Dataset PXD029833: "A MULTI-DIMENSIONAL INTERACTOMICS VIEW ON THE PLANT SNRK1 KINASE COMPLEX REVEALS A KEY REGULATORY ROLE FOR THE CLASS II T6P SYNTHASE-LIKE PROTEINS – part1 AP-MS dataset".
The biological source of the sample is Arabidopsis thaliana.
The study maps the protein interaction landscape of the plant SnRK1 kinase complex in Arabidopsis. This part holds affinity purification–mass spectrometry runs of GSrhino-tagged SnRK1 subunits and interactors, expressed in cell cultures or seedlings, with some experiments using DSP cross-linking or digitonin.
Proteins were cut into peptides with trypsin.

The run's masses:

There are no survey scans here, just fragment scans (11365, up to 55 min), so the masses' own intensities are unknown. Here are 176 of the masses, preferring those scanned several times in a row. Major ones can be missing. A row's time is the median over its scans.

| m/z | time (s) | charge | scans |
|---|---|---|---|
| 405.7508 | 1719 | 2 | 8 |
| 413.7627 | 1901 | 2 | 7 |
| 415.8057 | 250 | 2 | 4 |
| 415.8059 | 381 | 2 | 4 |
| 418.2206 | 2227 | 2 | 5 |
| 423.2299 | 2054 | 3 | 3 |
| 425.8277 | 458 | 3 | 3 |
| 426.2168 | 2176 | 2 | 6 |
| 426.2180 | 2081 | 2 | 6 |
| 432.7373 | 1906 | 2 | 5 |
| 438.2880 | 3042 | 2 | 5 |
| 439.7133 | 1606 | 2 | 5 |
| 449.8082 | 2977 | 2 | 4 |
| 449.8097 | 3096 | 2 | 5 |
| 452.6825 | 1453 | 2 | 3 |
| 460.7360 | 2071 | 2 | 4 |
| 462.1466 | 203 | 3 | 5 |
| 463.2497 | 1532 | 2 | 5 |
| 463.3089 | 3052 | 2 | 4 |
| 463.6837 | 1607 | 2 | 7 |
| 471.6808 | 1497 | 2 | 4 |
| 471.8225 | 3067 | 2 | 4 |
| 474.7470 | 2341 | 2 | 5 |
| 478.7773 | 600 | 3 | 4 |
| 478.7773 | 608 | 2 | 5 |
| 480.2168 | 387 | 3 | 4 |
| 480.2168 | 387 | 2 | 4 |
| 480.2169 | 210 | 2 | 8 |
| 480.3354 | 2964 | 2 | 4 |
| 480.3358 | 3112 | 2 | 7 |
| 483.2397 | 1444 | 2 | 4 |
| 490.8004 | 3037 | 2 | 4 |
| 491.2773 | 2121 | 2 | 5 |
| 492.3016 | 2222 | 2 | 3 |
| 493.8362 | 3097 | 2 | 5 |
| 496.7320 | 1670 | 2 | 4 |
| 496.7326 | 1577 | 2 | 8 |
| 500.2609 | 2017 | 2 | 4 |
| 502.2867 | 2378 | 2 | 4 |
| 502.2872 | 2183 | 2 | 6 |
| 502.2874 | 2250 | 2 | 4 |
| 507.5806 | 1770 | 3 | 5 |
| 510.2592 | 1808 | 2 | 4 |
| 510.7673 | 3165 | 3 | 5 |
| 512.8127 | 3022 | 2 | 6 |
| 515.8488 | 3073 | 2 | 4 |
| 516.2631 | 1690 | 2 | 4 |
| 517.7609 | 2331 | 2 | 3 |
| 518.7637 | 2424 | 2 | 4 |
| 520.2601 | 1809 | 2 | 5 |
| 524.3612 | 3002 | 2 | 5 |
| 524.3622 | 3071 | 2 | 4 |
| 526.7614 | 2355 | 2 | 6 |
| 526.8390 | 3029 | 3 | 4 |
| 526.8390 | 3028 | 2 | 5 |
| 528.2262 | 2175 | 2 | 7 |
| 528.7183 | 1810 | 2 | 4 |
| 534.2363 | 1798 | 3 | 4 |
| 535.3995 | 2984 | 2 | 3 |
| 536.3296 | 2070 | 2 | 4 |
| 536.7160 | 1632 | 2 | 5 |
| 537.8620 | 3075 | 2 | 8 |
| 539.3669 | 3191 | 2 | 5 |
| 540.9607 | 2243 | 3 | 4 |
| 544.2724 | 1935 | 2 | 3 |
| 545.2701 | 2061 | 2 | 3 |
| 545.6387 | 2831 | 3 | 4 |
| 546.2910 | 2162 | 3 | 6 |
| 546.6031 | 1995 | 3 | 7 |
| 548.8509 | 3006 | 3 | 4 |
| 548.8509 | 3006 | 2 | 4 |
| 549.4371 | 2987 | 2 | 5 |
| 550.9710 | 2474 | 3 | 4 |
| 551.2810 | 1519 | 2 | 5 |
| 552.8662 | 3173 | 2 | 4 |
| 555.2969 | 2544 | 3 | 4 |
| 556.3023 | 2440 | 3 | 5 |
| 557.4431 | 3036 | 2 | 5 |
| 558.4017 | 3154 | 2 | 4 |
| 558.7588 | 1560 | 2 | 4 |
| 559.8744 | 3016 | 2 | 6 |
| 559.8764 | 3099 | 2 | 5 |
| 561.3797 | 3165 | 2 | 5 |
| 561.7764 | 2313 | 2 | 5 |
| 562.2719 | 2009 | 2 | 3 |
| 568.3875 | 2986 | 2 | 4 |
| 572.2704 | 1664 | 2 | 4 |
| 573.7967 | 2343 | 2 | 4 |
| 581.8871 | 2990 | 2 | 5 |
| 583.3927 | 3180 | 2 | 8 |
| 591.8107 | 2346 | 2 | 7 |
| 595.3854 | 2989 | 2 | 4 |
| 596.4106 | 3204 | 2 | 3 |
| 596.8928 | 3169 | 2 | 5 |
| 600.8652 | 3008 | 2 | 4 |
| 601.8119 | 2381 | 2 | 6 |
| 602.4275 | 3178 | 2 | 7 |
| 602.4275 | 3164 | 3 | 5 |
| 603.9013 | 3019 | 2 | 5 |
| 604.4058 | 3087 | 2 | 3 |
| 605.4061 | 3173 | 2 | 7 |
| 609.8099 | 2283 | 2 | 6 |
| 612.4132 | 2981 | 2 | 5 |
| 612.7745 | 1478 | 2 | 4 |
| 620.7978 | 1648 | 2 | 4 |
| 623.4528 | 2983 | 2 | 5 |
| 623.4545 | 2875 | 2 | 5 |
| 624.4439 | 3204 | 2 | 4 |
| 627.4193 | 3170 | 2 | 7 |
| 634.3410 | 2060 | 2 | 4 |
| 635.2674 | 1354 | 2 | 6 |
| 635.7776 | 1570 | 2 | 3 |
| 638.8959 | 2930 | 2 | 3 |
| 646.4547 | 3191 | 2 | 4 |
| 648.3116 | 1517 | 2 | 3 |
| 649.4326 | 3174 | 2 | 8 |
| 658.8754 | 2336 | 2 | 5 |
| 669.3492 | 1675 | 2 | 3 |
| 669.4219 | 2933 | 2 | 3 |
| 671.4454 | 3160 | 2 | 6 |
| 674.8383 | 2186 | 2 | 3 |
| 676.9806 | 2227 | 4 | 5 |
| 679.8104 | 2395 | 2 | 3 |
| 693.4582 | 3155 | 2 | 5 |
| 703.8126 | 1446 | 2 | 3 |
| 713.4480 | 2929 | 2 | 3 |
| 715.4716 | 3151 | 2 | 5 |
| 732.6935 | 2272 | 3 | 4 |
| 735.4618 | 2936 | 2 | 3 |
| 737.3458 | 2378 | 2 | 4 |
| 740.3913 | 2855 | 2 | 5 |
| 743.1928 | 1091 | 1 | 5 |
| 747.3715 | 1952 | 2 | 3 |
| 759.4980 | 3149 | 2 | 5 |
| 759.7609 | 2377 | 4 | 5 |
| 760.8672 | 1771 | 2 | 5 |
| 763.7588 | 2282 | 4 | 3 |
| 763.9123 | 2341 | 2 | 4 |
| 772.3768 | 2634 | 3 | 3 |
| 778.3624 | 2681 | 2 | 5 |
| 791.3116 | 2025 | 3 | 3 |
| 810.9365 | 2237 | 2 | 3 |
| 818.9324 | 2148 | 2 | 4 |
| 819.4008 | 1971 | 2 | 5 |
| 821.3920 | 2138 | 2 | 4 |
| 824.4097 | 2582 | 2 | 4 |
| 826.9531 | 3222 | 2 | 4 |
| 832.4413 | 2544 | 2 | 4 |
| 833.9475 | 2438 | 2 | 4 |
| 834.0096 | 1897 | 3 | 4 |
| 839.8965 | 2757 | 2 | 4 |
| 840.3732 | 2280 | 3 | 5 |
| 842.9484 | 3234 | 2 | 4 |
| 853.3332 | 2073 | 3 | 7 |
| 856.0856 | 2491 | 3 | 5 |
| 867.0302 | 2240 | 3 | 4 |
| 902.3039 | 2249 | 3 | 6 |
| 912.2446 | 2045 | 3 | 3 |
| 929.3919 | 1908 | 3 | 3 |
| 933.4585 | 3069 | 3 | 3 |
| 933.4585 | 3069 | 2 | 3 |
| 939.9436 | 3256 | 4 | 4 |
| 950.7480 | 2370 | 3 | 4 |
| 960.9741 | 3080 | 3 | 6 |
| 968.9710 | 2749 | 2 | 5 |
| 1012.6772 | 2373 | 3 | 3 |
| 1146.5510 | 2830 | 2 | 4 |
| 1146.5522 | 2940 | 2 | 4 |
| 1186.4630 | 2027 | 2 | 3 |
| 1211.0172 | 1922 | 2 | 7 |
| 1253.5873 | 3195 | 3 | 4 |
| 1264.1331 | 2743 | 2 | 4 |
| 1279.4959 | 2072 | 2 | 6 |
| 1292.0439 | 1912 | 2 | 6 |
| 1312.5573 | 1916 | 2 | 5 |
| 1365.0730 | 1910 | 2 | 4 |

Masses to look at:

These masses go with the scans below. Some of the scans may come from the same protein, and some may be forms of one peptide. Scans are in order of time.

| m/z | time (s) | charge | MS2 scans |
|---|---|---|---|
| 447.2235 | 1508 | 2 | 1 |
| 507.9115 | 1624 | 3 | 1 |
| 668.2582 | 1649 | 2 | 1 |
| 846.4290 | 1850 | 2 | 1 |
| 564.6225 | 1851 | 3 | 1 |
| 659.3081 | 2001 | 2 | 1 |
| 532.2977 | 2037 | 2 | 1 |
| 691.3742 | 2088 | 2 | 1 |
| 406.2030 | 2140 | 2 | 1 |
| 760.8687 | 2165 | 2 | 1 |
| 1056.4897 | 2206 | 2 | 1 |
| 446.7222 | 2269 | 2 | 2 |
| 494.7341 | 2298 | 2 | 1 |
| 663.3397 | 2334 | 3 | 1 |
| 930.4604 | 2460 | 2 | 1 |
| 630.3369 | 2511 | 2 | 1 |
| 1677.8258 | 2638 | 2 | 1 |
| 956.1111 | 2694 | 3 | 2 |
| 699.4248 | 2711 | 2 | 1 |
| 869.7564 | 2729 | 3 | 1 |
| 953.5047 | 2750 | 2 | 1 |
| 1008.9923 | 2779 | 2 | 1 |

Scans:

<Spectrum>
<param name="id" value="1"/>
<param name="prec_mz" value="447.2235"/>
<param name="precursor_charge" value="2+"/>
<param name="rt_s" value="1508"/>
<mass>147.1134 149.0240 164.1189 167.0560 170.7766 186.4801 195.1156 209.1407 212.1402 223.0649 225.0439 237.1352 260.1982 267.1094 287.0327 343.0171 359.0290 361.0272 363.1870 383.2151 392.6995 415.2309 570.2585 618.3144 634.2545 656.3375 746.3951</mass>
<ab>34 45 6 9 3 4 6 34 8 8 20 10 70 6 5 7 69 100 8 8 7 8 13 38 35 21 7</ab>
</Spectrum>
Peptide call: M(+15.99)KENDLK
Confidence: 0.98
Source protein: Cyclin-like protein (At1g70620, A0A1P8AML1)
Peak labels:
y_1	147.1134
b_2-CH4SO	212.1402
y_2	260.1982
b_5-CH4SO	570.2585
y_5	618.3144
b_5	634.2545

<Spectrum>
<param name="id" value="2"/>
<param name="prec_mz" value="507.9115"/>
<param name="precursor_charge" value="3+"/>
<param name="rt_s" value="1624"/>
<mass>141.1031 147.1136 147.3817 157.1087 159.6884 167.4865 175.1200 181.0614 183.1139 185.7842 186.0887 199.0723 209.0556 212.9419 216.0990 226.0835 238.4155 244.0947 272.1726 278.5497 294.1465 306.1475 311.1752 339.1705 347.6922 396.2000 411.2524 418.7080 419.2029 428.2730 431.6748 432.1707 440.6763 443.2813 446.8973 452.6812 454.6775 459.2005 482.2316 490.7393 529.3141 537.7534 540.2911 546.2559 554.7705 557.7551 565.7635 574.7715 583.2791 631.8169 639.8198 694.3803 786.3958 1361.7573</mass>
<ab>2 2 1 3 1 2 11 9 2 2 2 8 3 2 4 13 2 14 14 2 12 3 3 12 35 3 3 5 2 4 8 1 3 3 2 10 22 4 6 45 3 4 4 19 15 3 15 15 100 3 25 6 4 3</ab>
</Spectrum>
Peptide call: ENLGQGNDHERPR
Confidence: 0.99
Source protein: Polyadenylation and cleavage factor homolog 4 (PCFS4, Q0WPF2)
Peak labels:
y_1-H2O	157.1087
y_1	175.1200
int. GQ	186.0887
a_2	216.0990
b_2-H2O	226.0835
b_2	244.0947
y_2	272.1726
b_3-H2O	339.1705
y_5²⁺	347.6922
y_6-H2O²⁺	396.2000
y_3-NH3	411.2524
y_3	428.2730
y_8-NH3²⁺	482.2316
y_8²⁺	490.7393
y_4-NH3	540.2911
y_9-NH3²⁺	546.2559
y_9²⁺	554.7705
y_10-NH3²⁺	574.7715
y_10²⁺	583.2791
y_11²⁺	639.8198
y_5	694.3803

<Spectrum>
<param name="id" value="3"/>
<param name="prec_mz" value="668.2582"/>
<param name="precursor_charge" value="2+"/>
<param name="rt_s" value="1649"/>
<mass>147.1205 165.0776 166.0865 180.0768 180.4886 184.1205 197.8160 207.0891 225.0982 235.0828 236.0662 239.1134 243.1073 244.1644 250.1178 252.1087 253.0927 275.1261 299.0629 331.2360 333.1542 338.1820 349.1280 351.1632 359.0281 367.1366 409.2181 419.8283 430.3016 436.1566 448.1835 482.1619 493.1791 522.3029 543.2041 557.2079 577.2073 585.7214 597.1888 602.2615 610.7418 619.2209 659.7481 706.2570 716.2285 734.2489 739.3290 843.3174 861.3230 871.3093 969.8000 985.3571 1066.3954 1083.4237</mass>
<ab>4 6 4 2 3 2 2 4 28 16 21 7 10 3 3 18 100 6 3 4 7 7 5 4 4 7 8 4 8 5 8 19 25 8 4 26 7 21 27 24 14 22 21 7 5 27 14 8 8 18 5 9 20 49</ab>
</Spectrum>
Peptide call: DHNDDHHNQGF
Confidence: 0.99
Source protein: Trihelix transcription factor GT-3a (GT-3A, Q9SDW0)
Peak labels:
y_1	166.0865
a_2	225.0982
b_2-H2O	235.0828
int. NQ	243.1073
int. HN	252.1087
b_2	253.0927
int. HH	275.1261
y_3-H2O	333.1542
b_3-H2O	349.1280
y_3	351.1632
b_3	367.1366
b_7²⁺	436.1566
y_4-NH3	448.1835
b_4	482.1619
b_8²⁺	493.1791
b_9²⁺	557.2079
b_10-NH3²⁺	577.2073
b_10²⁺	585.7214
b_5	597.1888
y_5	602.2615
y_10²⁺	610.7418
parent-NH3²⁺	659.7481
a_6	706.2570
b_6	734.2489
y_6	739.3290
a_7	843.3174
b_7	871.3093
b_8	985.3571
y_9-NH3	1066.3954
y_9	1083.4237

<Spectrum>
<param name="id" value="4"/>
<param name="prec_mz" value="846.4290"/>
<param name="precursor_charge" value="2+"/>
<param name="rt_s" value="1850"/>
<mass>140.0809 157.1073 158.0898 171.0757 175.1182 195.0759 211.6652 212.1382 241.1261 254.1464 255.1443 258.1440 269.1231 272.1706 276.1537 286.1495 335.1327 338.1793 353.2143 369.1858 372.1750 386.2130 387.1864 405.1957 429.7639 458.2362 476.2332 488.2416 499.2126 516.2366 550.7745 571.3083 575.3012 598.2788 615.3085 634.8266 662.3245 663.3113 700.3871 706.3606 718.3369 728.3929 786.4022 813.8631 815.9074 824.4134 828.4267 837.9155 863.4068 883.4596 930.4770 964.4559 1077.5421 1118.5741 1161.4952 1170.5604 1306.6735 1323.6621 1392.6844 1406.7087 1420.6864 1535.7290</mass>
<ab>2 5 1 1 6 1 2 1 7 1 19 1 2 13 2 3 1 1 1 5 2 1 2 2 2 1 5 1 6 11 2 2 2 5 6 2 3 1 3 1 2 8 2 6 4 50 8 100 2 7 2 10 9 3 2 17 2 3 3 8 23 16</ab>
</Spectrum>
Peptide call: RETEVITTSTSTNPR
Confidence: 0.99
Source protein: Trihelix transcription factor GT-3a (GT-3A, Q9SDW0)
Peak labels:
y_1-H2O	157.1073
y_1-NH3	158.0898
y_1	175.1182
y_2-NH3	255.1443
b_2-NH3	269.1231
y_2	272.1706
b_2	286.1495
b_3-H2O	369.1858
y_3	386.2130
a_4	488.2416
b_4-NH3	499.2126
b_4	516.2366
b_10-H2O²⁺	550.7745
b_5-NH3	598.2788
b_5	615.3085
b_6	728.3929
parent-NH3²⁺	837.9155
y_8	863.4068
b_8	930.4770
y_9	964.4559
y_10	1077.5421
b_10	1118.5741
b_12	1306.6735
a_13	1392.6844
y_13	1406.7087
b_13	1420.6864
y_14	1535.7290

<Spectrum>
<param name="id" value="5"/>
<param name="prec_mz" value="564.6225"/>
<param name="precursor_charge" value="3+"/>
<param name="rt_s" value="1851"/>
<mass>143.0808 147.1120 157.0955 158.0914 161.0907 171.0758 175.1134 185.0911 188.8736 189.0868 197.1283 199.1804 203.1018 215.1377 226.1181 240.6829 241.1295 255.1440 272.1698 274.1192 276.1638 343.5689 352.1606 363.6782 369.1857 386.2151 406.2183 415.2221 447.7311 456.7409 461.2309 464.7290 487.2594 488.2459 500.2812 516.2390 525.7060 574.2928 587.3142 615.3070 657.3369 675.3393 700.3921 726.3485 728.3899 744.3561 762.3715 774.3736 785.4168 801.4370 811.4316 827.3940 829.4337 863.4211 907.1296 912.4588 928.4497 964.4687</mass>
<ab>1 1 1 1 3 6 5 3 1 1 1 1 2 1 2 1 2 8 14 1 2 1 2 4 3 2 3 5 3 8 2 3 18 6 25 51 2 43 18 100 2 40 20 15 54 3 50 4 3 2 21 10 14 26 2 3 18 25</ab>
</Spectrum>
Same neutral mass as scan 4, at another charge and at about the same time. The peaks in common include that scan's b_4, b_5, b_6, y_2, y_3, y_8 and y_9.
Peptide call: RETEVITTSTSTNPR
Confidence: 0.99
Source protein: Trihelix transcription factor GT-3a (GT-3A, Q9SDW0)
Peak labels:
y_1-NH3	158.0914
int. TS-CO	161.0907
int. TS-H2O	171.0758
int. TT-H2O	185.0911
int. TS	189.0868
int. IT-H2O	197.1283
int. TT	203.1018
int. IT	215.1377
y_2-NH3	255.1440
y_2	272.1698
b_3-H2O	369.1857
y_3	386.2151
b_7-H2O²⁺	406.2183
b_7²⁺	415.2221
b_8-H2O²⁺	456.7409
y_4	487.2594
a_4	488.2459
b_4	516.2390
y_5	574.2928
a_5	587.3142
b_5	615.3070
y_6	675.3393
a_6	700.3921
b_6	728.3899
y_7-H2O	744.3561
y_7	762.3715
b_7-H2O	811.4316
b_7	829.4337
y_8	863.4211
y_9	964.4687

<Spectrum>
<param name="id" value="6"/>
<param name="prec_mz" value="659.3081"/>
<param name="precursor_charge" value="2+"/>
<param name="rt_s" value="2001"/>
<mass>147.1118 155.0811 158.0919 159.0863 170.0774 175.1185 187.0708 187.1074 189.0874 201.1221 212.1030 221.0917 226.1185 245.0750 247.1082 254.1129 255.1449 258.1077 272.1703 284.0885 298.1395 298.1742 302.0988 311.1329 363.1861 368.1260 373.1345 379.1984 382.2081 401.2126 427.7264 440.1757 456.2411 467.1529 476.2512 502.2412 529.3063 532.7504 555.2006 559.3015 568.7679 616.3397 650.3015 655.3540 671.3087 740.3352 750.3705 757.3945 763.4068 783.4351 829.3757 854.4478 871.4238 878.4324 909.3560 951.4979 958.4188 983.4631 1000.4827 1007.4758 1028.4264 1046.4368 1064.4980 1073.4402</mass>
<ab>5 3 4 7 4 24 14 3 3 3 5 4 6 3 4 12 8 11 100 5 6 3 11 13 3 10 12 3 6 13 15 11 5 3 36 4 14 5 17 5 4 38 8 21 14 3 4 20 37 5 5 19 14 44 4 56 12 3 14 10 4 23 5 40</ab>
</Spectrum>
Peptide call: (-17.03)-QAAGEDFSKEPR
Confidence: 0.99
Source protein: Uncharacterized protein (AXX17_At3g44550, A0A178V8C7)
Peak labels:
a_2	155.0811
y_1-NH3	158.0919
y_1	175.1185
int. GE	187.0708
a_3	226.1185
int. ED	245.0750
b_3	254.1129
y_2-NH3	255.1449
int. AGE	258.1077
y_2	272.1703
int. GED-H2O	284.0885
int. GED	302.0988
b_4	311.1329
int. AGED	373.1345
y_6²⁺	382.2081
y_3	401.2126
b_5	440.1757
y_4	529.3063
y_9²⁺	532.7504
b_6	555.2006
y_5	616.3397
parent-H2O²⁺	650.3015
y_6	763.4068
y_7	878.4324
y_8	1007.4758
b_10-H2O	1028.4264
b_10	1046.4368
y_9	1064.4980

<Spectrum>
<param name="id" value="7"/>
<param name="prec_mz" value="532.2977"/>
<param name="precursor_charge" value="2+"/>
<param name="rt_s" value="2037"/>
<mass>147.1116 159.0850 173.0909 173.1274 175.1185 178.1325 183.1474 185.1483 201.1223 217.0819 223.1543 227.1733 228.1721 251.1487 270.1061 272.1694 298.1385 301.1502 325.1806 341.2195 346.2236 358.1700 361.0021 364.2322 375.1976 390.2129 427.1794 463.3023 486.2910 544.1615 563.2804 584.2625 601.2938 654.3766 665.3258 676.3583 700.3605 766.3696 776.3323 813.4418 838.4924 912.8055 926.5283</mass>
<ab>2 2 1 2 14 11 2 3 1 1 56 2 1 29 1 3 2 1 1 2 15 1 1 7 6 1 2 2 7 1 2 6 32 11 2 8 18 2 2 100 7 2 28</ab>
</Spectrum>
Peptide call: HILVPEAER
Confidence: 0.99
Source protein: Flocculation protein (DUF1296) (At3g07660, Q0WUY5)
Peak labels:
y_1	175.1185
a_2	223.1543
int. IL	227.1733
b_2	251.1487
int. PEA	298.1385
y_5²⁺	301.1502
b_3-H2O	346.2236
y_3-NH3	358.1700
b_3	364.2322
y_3	375.1976
int. PEAE	427.1794
b_4	463.3023
y_5-NH3	584.2625
y_5	601.2938
y_6	700.3605
y_7	813.4418
y_8	926.5283

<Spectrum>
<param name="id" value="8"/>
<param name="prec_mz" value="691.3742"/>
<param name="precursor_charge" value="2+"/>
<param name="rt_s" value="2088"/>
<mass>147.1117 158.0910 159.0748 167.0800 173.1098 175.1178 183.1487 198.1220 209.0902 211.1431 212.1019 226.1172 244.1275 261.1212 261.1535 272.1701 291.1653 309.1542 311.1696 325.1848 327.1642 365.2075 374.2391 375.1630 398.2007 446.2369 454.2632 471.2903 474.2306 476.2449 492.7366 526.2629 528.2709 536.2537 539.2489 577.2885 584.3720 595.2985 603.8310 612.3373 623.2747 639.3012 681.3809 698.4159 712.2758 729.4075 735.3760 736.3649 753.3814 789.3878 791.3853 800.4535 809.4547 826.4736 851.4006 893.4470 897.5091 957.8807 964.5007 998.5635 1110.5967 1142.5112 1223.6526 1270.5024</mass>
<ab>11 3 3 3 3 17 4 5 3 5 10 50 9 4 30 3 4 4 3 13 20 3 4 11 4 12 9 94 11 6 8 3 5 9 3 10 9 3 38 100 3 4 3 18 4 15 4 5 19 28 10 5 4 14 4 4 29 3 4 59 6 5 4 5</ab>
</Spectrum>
Peptide call: ASPQTAQNLPLNK
Confidence: 0.99
Source protein: GATA transcription factor 28 (GATA28, Q8H1G0)
Peak labels:
y_1	147.1117
b_2	159.0748
int. LP-CO	183.1487
int. PQ-CO	198.1220
int. LP	211.1431
int. PQ	226.1172
y_2-NH3	244.1275
y_2	261.1535
int. PQT-H2O	309.1542
int. NLP	325.1848
int. PQT	327.1642
y_3	374.2391
int. PQTA	398.2007
y_4-NH3	454.2632
y_4	471.2903
b_6-NH3	539.2489
y_5	584.3720
y_11²⁺	612.3373
y_6	698.4159
y_7-NH3	809.4547
y_7	826.4736
b_9-H2O	893.4470
y_8	897.5091
y_9	998.5635

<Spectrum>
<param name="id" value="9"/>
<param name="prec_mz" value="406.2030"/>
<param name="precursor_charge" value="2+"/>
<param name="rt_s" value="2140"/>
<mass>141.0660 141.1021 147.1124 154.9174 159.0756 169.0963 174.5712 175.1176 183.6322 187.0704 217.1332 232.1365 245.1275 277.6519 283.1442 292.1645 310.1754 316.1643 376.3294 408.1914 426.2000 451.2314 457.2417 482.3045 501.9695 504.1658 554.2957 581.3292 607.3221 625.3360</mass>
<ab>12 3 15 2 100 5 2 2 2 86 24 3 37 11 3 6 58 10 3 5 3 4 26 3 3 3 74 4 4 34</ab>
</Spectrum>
Peptide call: DAAPFYK
Confidence: 0.99
Source protein: Protein transport protein SEC23 B (SEC23B, Q8H0S3)
Peak labels:
int. AP-CO	141.1021
y_1	147.1124
a_2	159.0756
int. AP	169.0963
b_2	187.0704
int. PF-CO	217.1332
int. PF	245.1275
y_4²⁺	277.6519
y_2-H2O	292.1645
y_2	310.1754
int. APF	316.1643
int. PFY	408.1914
y_3	457.2417
y_4	554.2957
y_5	625.3360

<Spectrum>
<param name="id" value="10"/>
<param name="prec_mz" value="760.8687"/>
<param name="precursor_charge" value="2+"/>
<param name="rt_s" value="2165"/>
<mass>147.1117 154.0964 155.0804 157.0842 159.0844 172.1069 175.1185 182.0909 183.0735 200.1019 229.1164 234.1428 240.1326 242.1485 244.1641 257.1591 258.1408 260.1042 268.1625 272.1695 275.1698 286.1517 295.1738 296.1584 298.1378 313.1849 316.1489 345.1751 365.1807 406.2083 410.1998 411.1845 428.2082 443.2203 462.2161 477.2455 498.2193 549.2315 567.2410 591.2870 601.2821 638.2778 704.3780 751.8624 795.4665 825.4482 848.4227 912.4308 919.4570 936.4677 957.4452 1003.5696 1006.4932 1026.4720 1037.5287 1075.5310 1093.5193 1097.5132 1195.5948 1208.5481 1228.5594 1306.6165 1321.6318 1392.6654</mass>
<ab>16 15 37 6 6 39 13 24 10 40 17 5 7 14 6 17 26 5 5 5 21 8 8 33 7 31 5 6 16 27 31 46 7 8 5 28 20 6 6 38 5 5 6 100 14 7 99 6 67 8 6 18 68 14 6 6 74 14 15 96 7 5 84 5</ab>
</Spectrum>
Peptide call: QALDSSASGLNAMQK
Confidence: 0.99
Source protein: Uncharacterized protein (AXX17_At3g44550, A0A178V8C7)
Peak labels:
y_1	147.1117
a_2	172.1069
b_2-H2O	182.0909
b_2-NH3	183.0735
b_2	200.1019
int. LD	229.1164
y_2-H2O	257.1591
y_2-NH3	258.1408
int. MQ	260.1042
y_2	275.1698
b_3-H2O	295.1738
b_3-NH3	296.1584
int. LDS-H2O	298.1378
b_3	313.1849
int. LDS	316.1489
y_3	406.2083
b_4-H2O	410.1998
b_4-NH3	411.1845
b_4	428.2082
y_4	477.2455
b_5-NH3	498.2193
y_5	591.2870
y_6	704.3780
parent-H2O²⁺	751.8624
y_8	848.4227
b_10-H2O	912.4308
y_9	919.4570
y_10	1006.4932
b_11-H2O	1026.4720
y_11	1093.5193
b_12-H2O	1097.5132
y_12	1208.5481
b_13-H2O	1228.5594
y_13	1321.6318
y_14	1392.6654

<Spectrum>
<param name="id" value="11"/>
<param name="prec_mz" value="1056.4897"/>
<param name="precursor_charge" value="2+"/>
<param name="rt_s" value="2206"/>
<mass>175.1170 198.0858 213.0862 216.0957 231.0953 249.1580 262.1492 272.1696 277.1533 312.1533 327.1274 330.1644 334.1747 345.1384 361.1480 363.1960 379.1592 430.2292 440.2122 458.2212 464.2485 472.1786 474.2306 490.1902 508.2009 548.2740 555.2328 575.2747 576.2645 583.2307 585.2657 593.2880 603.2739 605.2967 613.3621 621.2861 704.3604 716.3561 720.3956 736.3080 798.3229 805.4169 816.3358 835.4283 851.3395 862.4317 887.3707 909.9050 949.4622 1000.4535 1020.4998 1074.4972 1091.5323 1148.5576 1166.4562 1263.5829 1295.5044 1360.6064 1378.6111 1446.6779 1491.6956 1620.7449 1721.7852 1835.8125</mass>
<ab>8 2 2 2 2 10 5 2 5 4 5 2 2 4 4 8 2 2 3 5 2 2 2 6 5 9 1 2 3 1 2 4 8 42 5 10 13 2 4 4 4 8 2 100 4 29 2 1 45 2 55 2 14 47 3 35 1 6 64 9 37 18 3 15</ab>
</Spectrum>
Peptide call: IYGGTELDDGAASGTVGGQTSR
Confidence: 0.90
Source protein: Uncharacterized protein (AXX17_At3g44550, A0A178V8C7)
Peak labels:
y_1	175.1170
int. GGT-H2O	198.0858
int. TE-H2O	213.0862
int. GGT	216.0957
int. TE	231.0953
a_2	249.1580
y_2	262.1492
b_2	277.1533
b_3	334.1747
int. GGTE	345.1384
y_3	363.1960
int. YGGT	379.1592
b_5-H2O	474.2306
y_5	548.2740
a_6	593.2880
b_6-H2O	603.2739
y_6	605.2967
b_6	621.2861
y_7	704.3604
b_7-H2O	716.3561
y_8	805.4169
y_9	862.4317
y_20-NH3²⁺	909.9050
y_10	949.4622
y_11	1020.4998
y_12	1091.5323
y_13	1148.5576
y_14	1263.5829
y_15-H2O	1360.6064
y_15	1378.6111
y_16	1491.6956
y_17	1620.7449
y_18	1721.7852
y_20	1835.8125

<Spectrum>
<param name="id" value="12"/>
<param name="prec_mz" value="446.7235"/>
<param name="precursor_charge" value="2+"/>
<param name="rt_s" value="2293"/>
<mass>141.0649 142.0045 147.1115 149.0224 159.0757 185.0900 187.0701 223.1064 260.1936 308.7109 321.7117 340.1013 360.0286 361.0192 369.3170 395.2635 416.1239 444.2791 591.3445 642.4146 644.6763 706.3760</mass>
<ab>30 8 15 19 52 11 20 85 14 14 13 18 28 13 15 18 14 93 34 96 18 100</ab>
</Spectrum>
Peptide call: GEDFPSLK
Confidence: 0.98
Source protein: Uncharacterized protein (AXX17_At3g44550, A0A178V8C7)
Peak labels:
y_1	147.1115
a_2	159.0757
int. PS	185.0900
b_2	187.0701
y_2	260.1936
y_4	444.2791
y_5	591.3445
y_6	706.3760

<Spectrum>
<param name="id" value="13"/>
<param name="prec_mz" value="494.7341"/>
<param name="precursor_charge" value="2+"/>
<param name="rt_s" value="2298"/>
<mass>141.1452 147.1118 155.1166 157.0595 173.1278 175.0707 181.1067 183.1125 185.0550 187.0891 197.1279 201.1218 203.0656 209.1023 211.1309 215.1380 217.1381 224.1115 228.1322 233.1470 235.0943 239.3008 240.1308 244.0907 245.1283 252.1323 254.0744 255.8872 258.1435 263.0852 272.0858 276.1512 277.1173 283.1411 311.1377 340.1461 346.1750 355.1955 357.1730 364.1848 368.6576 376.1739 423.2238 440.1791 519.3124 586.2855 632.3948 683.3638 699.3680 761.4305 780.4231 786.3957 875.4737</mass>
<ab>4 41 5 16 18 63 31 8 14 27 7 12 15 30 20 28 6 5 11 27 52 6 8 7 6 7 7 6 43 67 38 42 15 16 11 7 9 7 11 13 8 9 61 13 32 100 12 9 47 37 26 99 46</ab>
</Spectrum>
Peptide call: DSSLYFEK
Confidence: 0.99
Source protein: Uncharacterized protein (AXX17_At3g44550, A0A178V8C7)
Peak labels:
y_1	147.1118
int. SL-CO	173.1278
a_2	175.0707
int. SL-H2O	183.1125
b_2-H2O	185.0550
int. SL	201.1218
b_2	203.0656
y_2-H2O	258.1435
b_3-H2O	272.0858
y_2	276.1512
int. FE	277.1173
int. YF-CO	283.1411
int. YF	311.1377
int. SLY-H2O	346.1750
int. SLY	364.1848
y_3	423.2238
int. YFE	440.1791
y_4	586.2855
y_5	699.3680
y_6	786.3957

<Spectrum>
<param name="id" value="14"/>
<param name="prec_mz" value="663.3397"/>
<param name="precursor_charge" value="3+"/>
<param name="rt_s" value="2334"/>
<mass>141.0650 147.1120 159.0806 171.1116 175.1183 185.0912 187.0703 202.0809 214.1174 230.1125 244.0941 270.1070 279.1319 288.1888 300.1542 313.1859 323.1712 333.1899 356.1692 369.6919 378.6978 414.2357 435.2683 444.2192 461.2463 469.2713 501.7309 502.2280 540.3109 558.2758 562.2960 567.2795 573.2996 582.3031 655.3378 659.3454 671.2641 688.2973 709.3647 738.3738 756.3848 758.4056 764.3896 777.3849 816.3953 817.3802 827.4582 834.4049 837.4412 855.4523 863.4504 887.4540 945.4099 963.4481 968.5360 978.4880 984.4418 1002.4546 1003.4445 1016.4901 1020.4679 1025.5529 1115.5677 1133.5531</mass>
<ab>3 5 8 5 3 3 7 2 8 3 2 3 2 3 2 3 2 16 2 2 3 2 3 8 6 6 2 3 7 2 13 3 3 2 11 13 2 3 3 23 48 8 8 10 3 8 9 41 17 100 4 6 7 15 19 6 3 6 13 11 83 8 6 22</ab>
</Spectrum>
Peptide call: KGPSVADTVIGEGNTTQWK
Confidence: 0.99
Source protein: Protein transport protein SEC23 B (SEC23B, Q8H0S3)
Peak labels:
y_1	147.1120
int. VA	171.1116
int. PS	185.0912
int. AD	187.0703
int. TQ	230.1125
int. IGE	300.1542
y_5-H2O²⁺	323.1712
y_2	333.1899
b_8-H2O²⁺	369.6919
b_8²⁺	378.6978
y_3-NH3	444.2192
y_3	461.2463
b_5	469.2713
y_9-H2O²⁺	501.7309
y_9-NH3²⁺	502.2280
b_6	540.3109
y_10-H2O²⁺	558.2758
y_4	562.2960
y_10²⁺	567.2795
b_7	655.3378
b_8-H2O	738.3738
b_8	756.3848
b_16²⁺	764.3896
y_6	777.3849
y_7-H2O	816.3953
y_7-NH3	817.3802
a_9	827.4582
y_7	834.4049
b_9-H2O	837.4412
b_9	855.4523
y_8	963.4481
b_10	968.5360
y_9-H2O	1002.4546
y_9-NH3	1003.4445
y_9	1020.4679
b_11	1025.5529
y_10	1133.5531

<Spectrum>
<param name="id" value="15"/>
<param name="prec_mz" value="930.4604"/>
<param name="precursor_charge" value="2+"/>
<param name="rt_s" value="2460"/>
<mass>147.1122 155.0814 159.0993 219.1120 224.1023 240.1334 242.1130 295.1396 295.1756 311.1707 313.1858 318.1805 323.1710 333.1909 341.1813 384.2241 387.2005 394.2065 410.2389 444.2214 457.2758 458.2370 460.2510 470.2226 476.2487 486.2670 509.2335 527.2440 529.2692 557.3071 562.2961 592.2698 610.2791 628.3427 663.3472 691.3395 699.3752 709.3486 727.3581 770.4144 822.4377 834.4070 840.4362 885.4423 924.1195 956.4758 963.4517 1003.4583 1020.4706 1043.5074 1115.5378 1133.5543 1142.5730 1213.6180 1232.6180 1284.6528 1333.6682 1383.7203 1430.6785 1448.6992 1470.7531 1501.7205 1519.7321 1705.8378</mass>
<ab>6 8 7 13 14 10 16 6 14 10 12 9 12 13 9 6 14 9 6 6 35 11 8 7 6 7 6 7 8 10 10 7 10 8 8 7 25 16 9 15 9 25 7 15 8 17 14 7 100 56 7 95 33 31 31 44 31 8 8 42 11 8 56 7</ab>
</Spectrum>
Relative to scan 14, the neutral mass is about 128.09 Da lighter. Recurring here: that scan's y_1, y_2, y_4, y_7, y_8, y_9 and y_10. Shifted by that mass: scan 14's b_5 to 341.1813 (b_4 here), b_7 to 527.2440 (b_6 here), b_9 to 727.3581 (b_8 here), b_10 to 840.4362 (b_9 here).
Peptide call: GPSVADTVIGEGNTTQWK
Confidence: 0.99
Source protein: Protein transport protein SEC23 B (SEC23B, Q8H0S3)
Peak labels:
y_1	147.1122
b_2	155.0814
b_3-H2O	224.1023
b_3	242.1130
a_4	313.1858
b_4-H2O	323.1710
y_2	333.1909
b_4	341.1813
b_5-H2O	394.2065
y_3-NH3	444.2214
int. PSVAD	470.2226
b_6-H2O	509.2335
b_6	527.2440
y_4	562.2961
b_7-H2O	610.2791
y_5	663.3472
b_8-H2O	709.3486
b_8	727.3581
b_9-H2O	822.4377
y_7	834.4070
b_9	840.4362
y_8	963.4517
y_9	1020.4706
y_10-H2O	1115.5378
y_10	1133.5543
y_11	1232.6180
y_12	1333.6682
y_13-H2O	1430.6785
y_13	1448.6992
y_14-H2O	1501.7205
y_14	1519.7321
y_16	1705.8378

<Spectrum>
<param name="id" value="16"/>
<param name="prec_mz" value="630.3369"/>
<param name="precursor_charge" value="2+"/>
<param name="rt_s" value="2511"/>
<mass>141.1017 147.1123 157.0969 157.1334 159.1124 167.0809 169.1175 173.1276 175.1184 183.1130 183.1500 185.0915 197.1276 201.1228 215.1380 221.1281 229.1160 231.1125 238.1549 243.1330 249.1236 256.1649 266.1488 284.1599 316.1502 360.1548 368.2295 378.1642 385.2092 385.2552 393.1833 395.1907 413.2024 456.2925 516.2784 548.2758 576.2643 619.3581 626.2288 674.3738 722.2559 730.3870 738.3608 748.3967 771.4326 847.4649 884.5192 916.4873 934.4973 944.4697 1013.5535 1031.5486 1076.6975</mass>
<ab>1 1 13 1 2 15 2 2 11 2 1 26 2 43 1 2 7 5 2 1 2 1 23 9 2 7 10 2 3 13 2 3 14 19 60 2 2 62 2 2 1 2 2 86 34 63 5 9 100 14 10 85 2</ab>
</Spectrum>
Peptide call: DIPSVEYAPLR
Confidence: 0.99
Source protein: Protein transport protein SEC23 B (SEC23B, Q8H0S3)
Peak labels:
int. PS-CO	157.0969
int. PS-H2O	167.0809
y_1	175.1184
int. PS	185.0915
a_2	201.1228
b_2	229.1160
int. PSV-H2O	266.1488
int. PSV	284.1599
int. SVE	316.1502
y_3-NH3	368.2295
a_4	385.2092
y_3	385.2552
b_4-H2O	395.1907
b_4	413.2024
y_4	456.2925
y_9²⁺	516.2784
int. PSVEY	576.2643
y_5	619.3581
y_6-H2O	730.3870
y_6	748.3967
y_7	847.4649
y_8-H2O	916.4873
y_8	934.4973
y_9	1031.5486

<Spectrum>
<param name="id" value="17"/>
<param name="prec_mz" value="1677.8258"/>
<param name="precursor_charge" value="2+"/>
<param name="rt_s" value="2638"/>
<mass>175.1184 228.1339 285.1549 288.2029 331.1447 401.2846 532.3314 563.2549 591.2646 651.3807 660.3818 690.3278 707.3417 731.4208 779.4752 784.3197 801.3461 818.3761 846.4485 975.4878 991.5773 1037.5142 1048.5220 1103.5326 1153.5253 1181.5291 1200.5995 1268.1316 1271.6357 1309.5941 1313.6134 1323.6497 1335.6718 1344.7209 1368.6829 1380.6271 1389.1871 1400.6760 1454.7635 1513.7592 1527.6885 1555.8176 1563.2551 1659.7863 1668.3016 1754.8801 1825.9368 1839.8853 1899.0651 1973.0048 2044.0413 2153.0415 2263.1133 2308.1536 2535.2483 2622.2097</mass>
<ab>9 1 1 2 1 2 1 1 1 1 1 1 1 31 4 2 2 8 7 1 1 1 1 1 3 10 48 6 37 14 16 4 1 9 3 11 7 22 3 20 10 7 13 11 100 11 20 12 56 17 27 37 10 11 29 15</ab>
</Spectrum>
Peptide call: NLGYQNQPEHQAFAQLLEAPQEDAQMIIR picked at isotope +2
Confidence: 0.99
Source protein: Protein transport protein SEC23 B (SEC23B, Q8H0S3)
Peak labels:
y_1	175.1184
b_2	228.1339
b_3	285.1549
y_2	288.2029
int. AQM	331.1447
y_3	401.2846
y_4	532.3314
int. PEHQA	563.2549
y_5	660.3818
b_6	690.3278
y_6	731.4208
b_7-NH3	801.3461
b_7	818.3761
y_7	846.4485
y_8	975.4878
y_9	1103.5326
b_10	1181.5291
y_10	1200.5995
y_22²⁺	1268.1316
y_11	1271.6357
b_11	1309.5941
y_23-NH3²⁺	1323.6497
b_12	1380.6271
y_24²⁺	1389.1871
y_12	1400.6760
y_13	1513.7592
b_13	1527.6885
y_27²⁺	1563.2551
parent-NH3²⁺	1668.3016
y_16	1825.9368
b_16	1839.8853
y_17	1973.0048
y_18	2044.0413
b_19	2153.0415
y_22	2535.2483
b_23	2622.2097

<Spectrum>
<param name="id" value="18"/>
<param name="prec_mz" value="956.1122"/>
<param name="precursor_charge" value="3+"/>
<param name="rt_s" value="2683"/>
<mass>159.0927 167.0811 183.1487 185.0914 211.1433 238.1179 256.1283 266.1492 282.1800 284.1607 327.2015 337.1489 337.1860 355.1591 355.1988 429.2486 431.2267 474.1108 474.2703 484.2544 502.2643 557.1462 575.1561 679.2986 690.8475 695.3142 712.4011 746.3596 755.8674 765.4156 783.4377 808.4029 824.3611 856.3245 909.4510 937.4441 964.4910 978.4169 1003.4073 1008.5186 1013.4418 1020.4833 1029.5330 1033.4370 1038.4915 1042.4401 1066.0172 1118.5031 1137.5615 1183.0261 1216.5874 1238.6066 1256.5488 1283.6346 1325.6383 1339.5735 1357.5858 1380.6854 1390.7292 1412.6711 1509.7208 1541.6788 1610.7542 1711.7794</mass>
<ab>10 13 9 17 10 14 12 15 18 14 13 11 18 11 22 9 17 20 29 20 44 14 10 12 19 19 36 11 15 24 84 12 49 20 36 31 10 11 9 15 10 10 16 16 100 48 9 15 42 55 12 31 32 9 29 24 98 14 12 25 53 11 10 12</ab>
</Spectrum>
Peptide call: unidentified

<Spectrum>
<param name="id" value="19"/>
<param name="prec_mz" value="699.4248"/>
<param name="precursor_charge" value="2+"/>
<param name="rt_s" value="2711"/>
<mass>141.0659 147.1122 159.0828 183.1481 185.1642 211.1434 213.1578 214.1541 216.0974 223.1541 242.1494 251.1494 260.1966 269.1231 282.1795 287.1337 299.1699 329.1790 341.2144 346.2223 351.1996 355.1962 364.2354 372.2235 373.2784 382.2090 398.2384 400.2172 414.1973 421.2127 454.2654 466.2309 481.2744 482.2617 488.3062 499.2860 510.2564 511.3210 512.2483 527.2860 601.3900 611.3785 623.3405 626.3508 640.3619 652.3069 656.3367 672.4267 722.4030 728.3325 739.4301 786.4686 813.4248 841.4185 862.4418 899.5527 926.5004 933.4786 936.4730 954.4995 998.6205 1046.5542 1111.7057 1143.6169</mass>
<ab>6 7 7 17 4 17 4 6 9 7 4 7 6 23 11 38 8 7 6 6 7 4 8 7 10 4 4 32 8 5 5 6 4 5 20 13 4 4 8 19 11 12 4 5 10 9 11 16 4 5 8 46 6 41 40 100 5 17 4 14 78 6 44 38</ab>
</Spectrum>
Peptide call: ASQLVLNAIDLLK
Confidence: 0.85
Other candidates: ASQLVLNAIDILK [0.10]
Source protein: DNA-directed RNA polymerases II, IV and V subunit 3 (NRPB3, Q39211) (or a close relative)
Peak labels (best match):
b_2-H2O	141.0659
y_1	147.1122
int. LV-CO	185.1642
int. LV	213.1578
int. QL-CO	214.1541
int. SQ	216.0974
int. QL	242.1494
y_2	260.1966
b_3-H2O	269.1231
b_3	287.1337
int. LNA	299.1699
int. SQL	329.1790
int. QLV	341.2144
a_4	372.2235
y_3	373.2784
b_4-H2O	382.2090
int. VLNA	398.2384
b_4	400.2172
int. NAID	414.1973
b_5-H2O	481.2744
b_5-NH3	482.2617
y_4	488.3062
b_5	499.2860
y_5	601.3900
y_11-H2O²⁺	611.3785
y_6	672.4267
y_7	786.4686
y_8	899.5527
y_9	998.6205
y_10	1111.7057

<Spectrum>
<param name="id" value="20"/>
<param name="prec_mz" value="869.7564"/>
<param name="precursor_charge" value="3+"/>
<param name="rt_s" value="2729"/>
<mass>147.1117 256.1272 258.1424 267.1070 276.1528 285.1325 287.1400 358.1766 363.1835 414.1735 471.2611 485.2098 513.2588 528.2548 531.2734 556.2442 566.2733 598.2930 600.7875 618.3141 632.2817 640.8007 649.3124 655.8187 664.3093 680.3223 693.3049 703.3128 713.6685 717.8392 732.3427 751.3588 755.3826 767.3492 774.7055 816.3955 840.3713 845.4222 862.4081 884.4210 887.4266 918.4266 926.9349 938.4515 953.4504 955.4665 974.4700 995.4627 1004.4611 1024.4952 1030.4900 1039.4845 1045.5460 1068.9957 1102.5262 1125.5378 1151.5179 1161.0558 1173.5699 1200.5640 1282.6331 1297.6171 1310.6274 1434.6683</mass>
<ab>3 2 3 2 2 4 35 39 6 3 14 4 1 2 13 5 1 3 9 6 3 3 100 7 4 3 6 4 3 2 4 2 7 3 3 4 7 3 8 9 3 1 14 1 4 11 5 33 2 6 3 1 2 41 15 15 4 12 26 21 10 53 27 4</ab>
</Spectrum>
Peptide call: (+42.01)-MLAIFHEAFAHPPEELNSPASEK
Confidence: 0.99
Source protein: Uncharacterized protein AT4g27450 (F27G19.50, Q9SZS0)
Peak labels:
y_1	147.1117
int. SPA	256.1272
y_2-H2O	258.1424
int. HE	267.1070
y_2	276.1528
int. FH	285.1325
b_2	287.1400
b_3	358.1766
y_3	363.1835
int. FHE	414.1735
b_4	471.2611
int. FHEA	485.2098
y_5-H2O	513.2588
y_5	531.2734
int. PPEEL	566.2733
y_11²⁺	600.7875
y_6	618.3141
y_12-NH3²⁺	640.8007
y_12²⁺	649.3124
b_11²⁺	655.8187
int. PPEELN	680.3223
y_13²⁺	717.8392
y_7	732.3427
b_6	755.3826
y_8	845.4222
y_16²⁺	862.4081
b_7	884.4210
y_17-NH3²⁺	918.4266
y_17²⁺	926.9349
b_16²⁺	938.4515
b_8	955.4665
y_9	974.4700
b_17²⁺	995.4627
b_18-NH3²⁺	1030.4900
y_19²⁺	1068.9957
b_9	1102.5262
y_20²⁺	1125.5378
y_21²⁺	1161.0558
b_10	1173.5699
y_11	1200.5640
a_11	1282.6331
y_12	1297.6171
b_11	1310.6274
y_13	1434.6683

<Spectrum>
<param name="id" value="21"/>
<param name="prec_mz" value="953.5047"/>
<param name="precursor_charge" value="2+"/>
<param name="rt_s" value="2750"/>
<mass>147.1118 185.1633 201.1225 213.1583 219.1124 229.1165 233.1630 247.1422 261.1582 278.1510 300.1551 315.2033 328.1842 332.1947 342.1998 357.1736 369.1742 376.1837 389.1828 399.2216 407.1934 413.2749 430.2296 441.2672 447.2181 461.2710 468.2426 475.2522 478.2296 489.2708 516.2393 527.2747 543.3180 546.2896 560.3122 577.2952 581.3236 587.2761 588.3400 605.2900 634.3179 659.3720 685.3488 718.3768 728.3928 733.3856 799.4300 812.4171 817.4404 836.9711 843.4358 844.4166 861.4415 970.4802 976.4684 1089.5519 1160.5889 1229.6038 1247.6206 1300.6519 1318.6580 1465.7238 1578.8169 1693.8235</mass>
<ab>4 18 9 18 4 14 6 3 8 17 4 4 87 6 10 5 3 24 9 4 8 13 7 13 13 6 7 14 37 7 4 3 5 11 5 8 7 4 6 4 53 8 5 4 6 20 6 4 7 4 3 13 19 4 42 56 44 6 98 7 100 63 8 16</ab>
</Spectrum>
Peptide call: VLDLFASALDQVGVAEMK
Confidence: 0.99
Source protein: Protein transport protein SEC23 B (SEC23B, Q8H0S3) (or a close relative)
Peak labels:
y_1	147.1118
a_2	185.1633
int. LD-CO	201.1225
b_2	213.1583
int. FA	219.1124
int. LD	229.1165
int. LF-CO	233.1630
int. LF	261.1582
y_2	278.1510
int. ALD	300.1551
b_3	328.1842
int. LFA	332.1947
int. LDL	342.1998
int. LDQ	357.1736
int. DLF	376.1837
y_3-H2O	389.1828
y_3	407.1934
a_4	413.2749
b_4	441.2672
int. DLFA	447.2181
y_4	478.2296
int. LDLF	489.2708
y_5	577.2952
b_5	588.3400
y_6	634.3179
b_6	659.3720
b_7-H2O	728.3928
y_7	733.3856
b_8-H2O	799.4300
b_8	817.4404
y_8-H2O	843.4358
y_8-NH3	844.4166
y_8	861.4415
y_9	976.4684
y_10	1089.5519
y_11	1160.5889
y_12-H2O	1229.6038
y_12	1247.6206
y_13-H2O	1300.6519
y_13	1318.6580
y_14	1465.7238
y_15	1578.8169
y_16	1693.8235

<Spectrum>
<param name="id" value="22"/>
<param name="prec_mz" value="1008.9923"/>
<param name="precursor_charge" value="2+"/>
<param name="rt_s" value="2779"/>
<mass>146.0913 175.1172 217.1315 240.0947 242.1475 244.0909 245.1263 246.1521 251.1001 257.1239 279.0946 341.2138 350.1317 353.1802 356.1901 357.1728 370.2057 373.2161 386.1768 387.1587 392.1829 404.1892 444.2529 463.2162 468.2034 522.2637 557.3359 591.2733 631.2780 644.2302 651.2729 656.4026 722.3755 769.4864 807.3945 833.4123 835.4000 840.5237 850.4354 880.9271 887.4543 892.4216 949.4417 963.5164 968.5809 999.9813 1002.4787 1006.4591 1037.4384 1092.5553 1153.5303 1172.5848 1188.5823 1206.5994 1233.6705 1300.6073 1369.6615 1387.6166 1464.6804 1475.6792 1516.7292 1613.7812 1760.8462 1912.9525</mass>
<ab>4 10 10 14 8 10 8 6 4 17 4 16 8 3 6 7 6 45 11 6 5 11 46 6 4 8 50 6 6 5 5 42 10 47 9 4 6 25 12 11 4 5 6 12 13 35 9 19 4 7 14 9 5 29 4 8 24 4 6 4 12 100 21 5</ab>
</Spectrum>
Peptide call: QQFPFYNEIQSIFEAR
Confidence: 0.99
Source protein: Trihelix transcription factor GT-3a (GT-3A, Q9SDW0)
Peak labels:
y_1	175.1172
int. FP-CO	217.1315
b_2-NH3	240.0947
int. IQ	242.1475
int. NE	244.0909
int. FP	245.1263
y_2	246.1521
b_2	257.1239
int. NEI	357.1728
b_3-H2O	386.1768
b_3-NH3	387.1587
b_3	404.1892
y_4	522.2637
b_5-NH3	631.2780
int. PFYNE	651.2729
y_6	722.3755
y_13²⁺	807.3945
y_7-NH3	833.4123
y_7	850.4354
y_14²⁺	880.9271
y_8	963.5164
parent-H2O²⁺	999.9813
y_9	1092.5553
y_10-H2O	1188.5823
y_10	1206.5994
y_11	1369.6615
y_12	1516.7292
y_13	1613.7812
y_14	1760.8462

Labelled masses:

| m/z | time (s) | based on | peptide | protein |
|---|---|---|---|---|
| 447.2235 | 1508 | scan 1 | M(+15.99)KENDLK | Cyclin-like protein (A0A1P8AML1) |
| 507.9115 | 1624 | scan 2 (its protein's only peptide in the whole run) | ENLGQGNDHERPR | PCFS4 (rests on one peptide) |
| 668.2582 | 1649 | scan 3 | DHNDDHHNQGF | GT-3A |
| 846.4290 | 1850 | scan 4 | RETEVITTSTSTNPR | GT-3A |
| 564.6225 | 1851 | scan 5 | RETEVITTSTSTNPR | GT-3A |
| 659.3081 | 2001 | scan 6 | (-17.03)-QAAGEDFSKEPR | Uncharacterized protein (A0A178V8C7) |
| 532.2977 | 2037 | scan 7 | HILVPEAER | Flocculation protein (DUF1296) (Q0WUY5) |
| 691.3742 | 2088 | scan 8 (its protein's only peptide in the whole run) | ASPQTAQNLPLNK | GATA28 (rests on one peptide) |
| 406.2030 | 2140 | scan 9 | DAAPFYK | SEC23B |
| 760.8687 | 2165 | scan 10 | QALDSSASGLNAMQK | Uncharacterized protein (A0A178V8C7) |
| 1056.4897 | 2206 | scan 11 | IYGGTELDDGAASGTVGGQTSR | Uncharacterized protein (A0A178V8C7) |
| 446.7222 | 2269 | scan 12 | GEDFPSLK | Uncharacterized protein (A0A178V8C7) |
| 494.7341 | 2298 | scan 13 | DSSLYFEK | Uncharacterized protein (A0A178V8C7) |
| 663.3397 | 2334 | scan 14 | KGPSVADTVIGEGNTTQWK | SEC23B |
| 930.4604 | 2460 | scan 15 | GPSVADTVIGEGNTTQWK | SEC23B |
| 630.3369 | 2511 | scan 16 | DIPSVEYAPLR | SEC23B |
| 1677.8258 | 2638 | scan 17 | NLGYQNQPEHQAFAQLLEAPQEDAQMIIR picked at isotope +2 | SEC23B |
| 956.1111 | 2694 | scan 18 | unassigned | - |
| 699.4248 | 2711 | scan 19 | ASQLVLNAIDLLK | NRPB3 (or a close relative) |
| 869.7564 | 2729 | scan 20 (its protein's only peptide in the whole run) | (+42.01)-MLAIFHEAFAHPPEELNSPASEK | F27G19.50 (rests on one peptide) |
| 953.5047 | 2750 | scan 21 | VLDLFASALDQVGVAEMK | SEC23B (or a close relative) |
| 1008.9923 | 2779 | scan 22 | QQFPFYNEIQSIFEAR | GT-3A |

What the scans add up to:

- Scans 3, 4, 5 and 22: 3 peptides of Trihelix transcription factor GT-3a (GT-3A, Q9SDW0). These scans cover residues 124-139, 191-205 and 313-323 of its 323 residues.
- Scans 6, 10, 11, 12 and 13: 5 peptides of Uncharacterized protein (AXX17_At3g44550, A0A178V8C7). These scans cover residues 179-186, 209-220, 1435-1449, 1742-1749 and 1802-1823 of its 2221 residues.
- Scans 9, 14, 15, 16, 17 and 21: 6 peptides of Protein transport protein SEC23 B (SEC23B, Q8H0S3). These scans cover residues 48-58, 339-345, 364-381, 448-466 and 690-718 of its 783 residues. 1 of the peptides could also come from a close relative.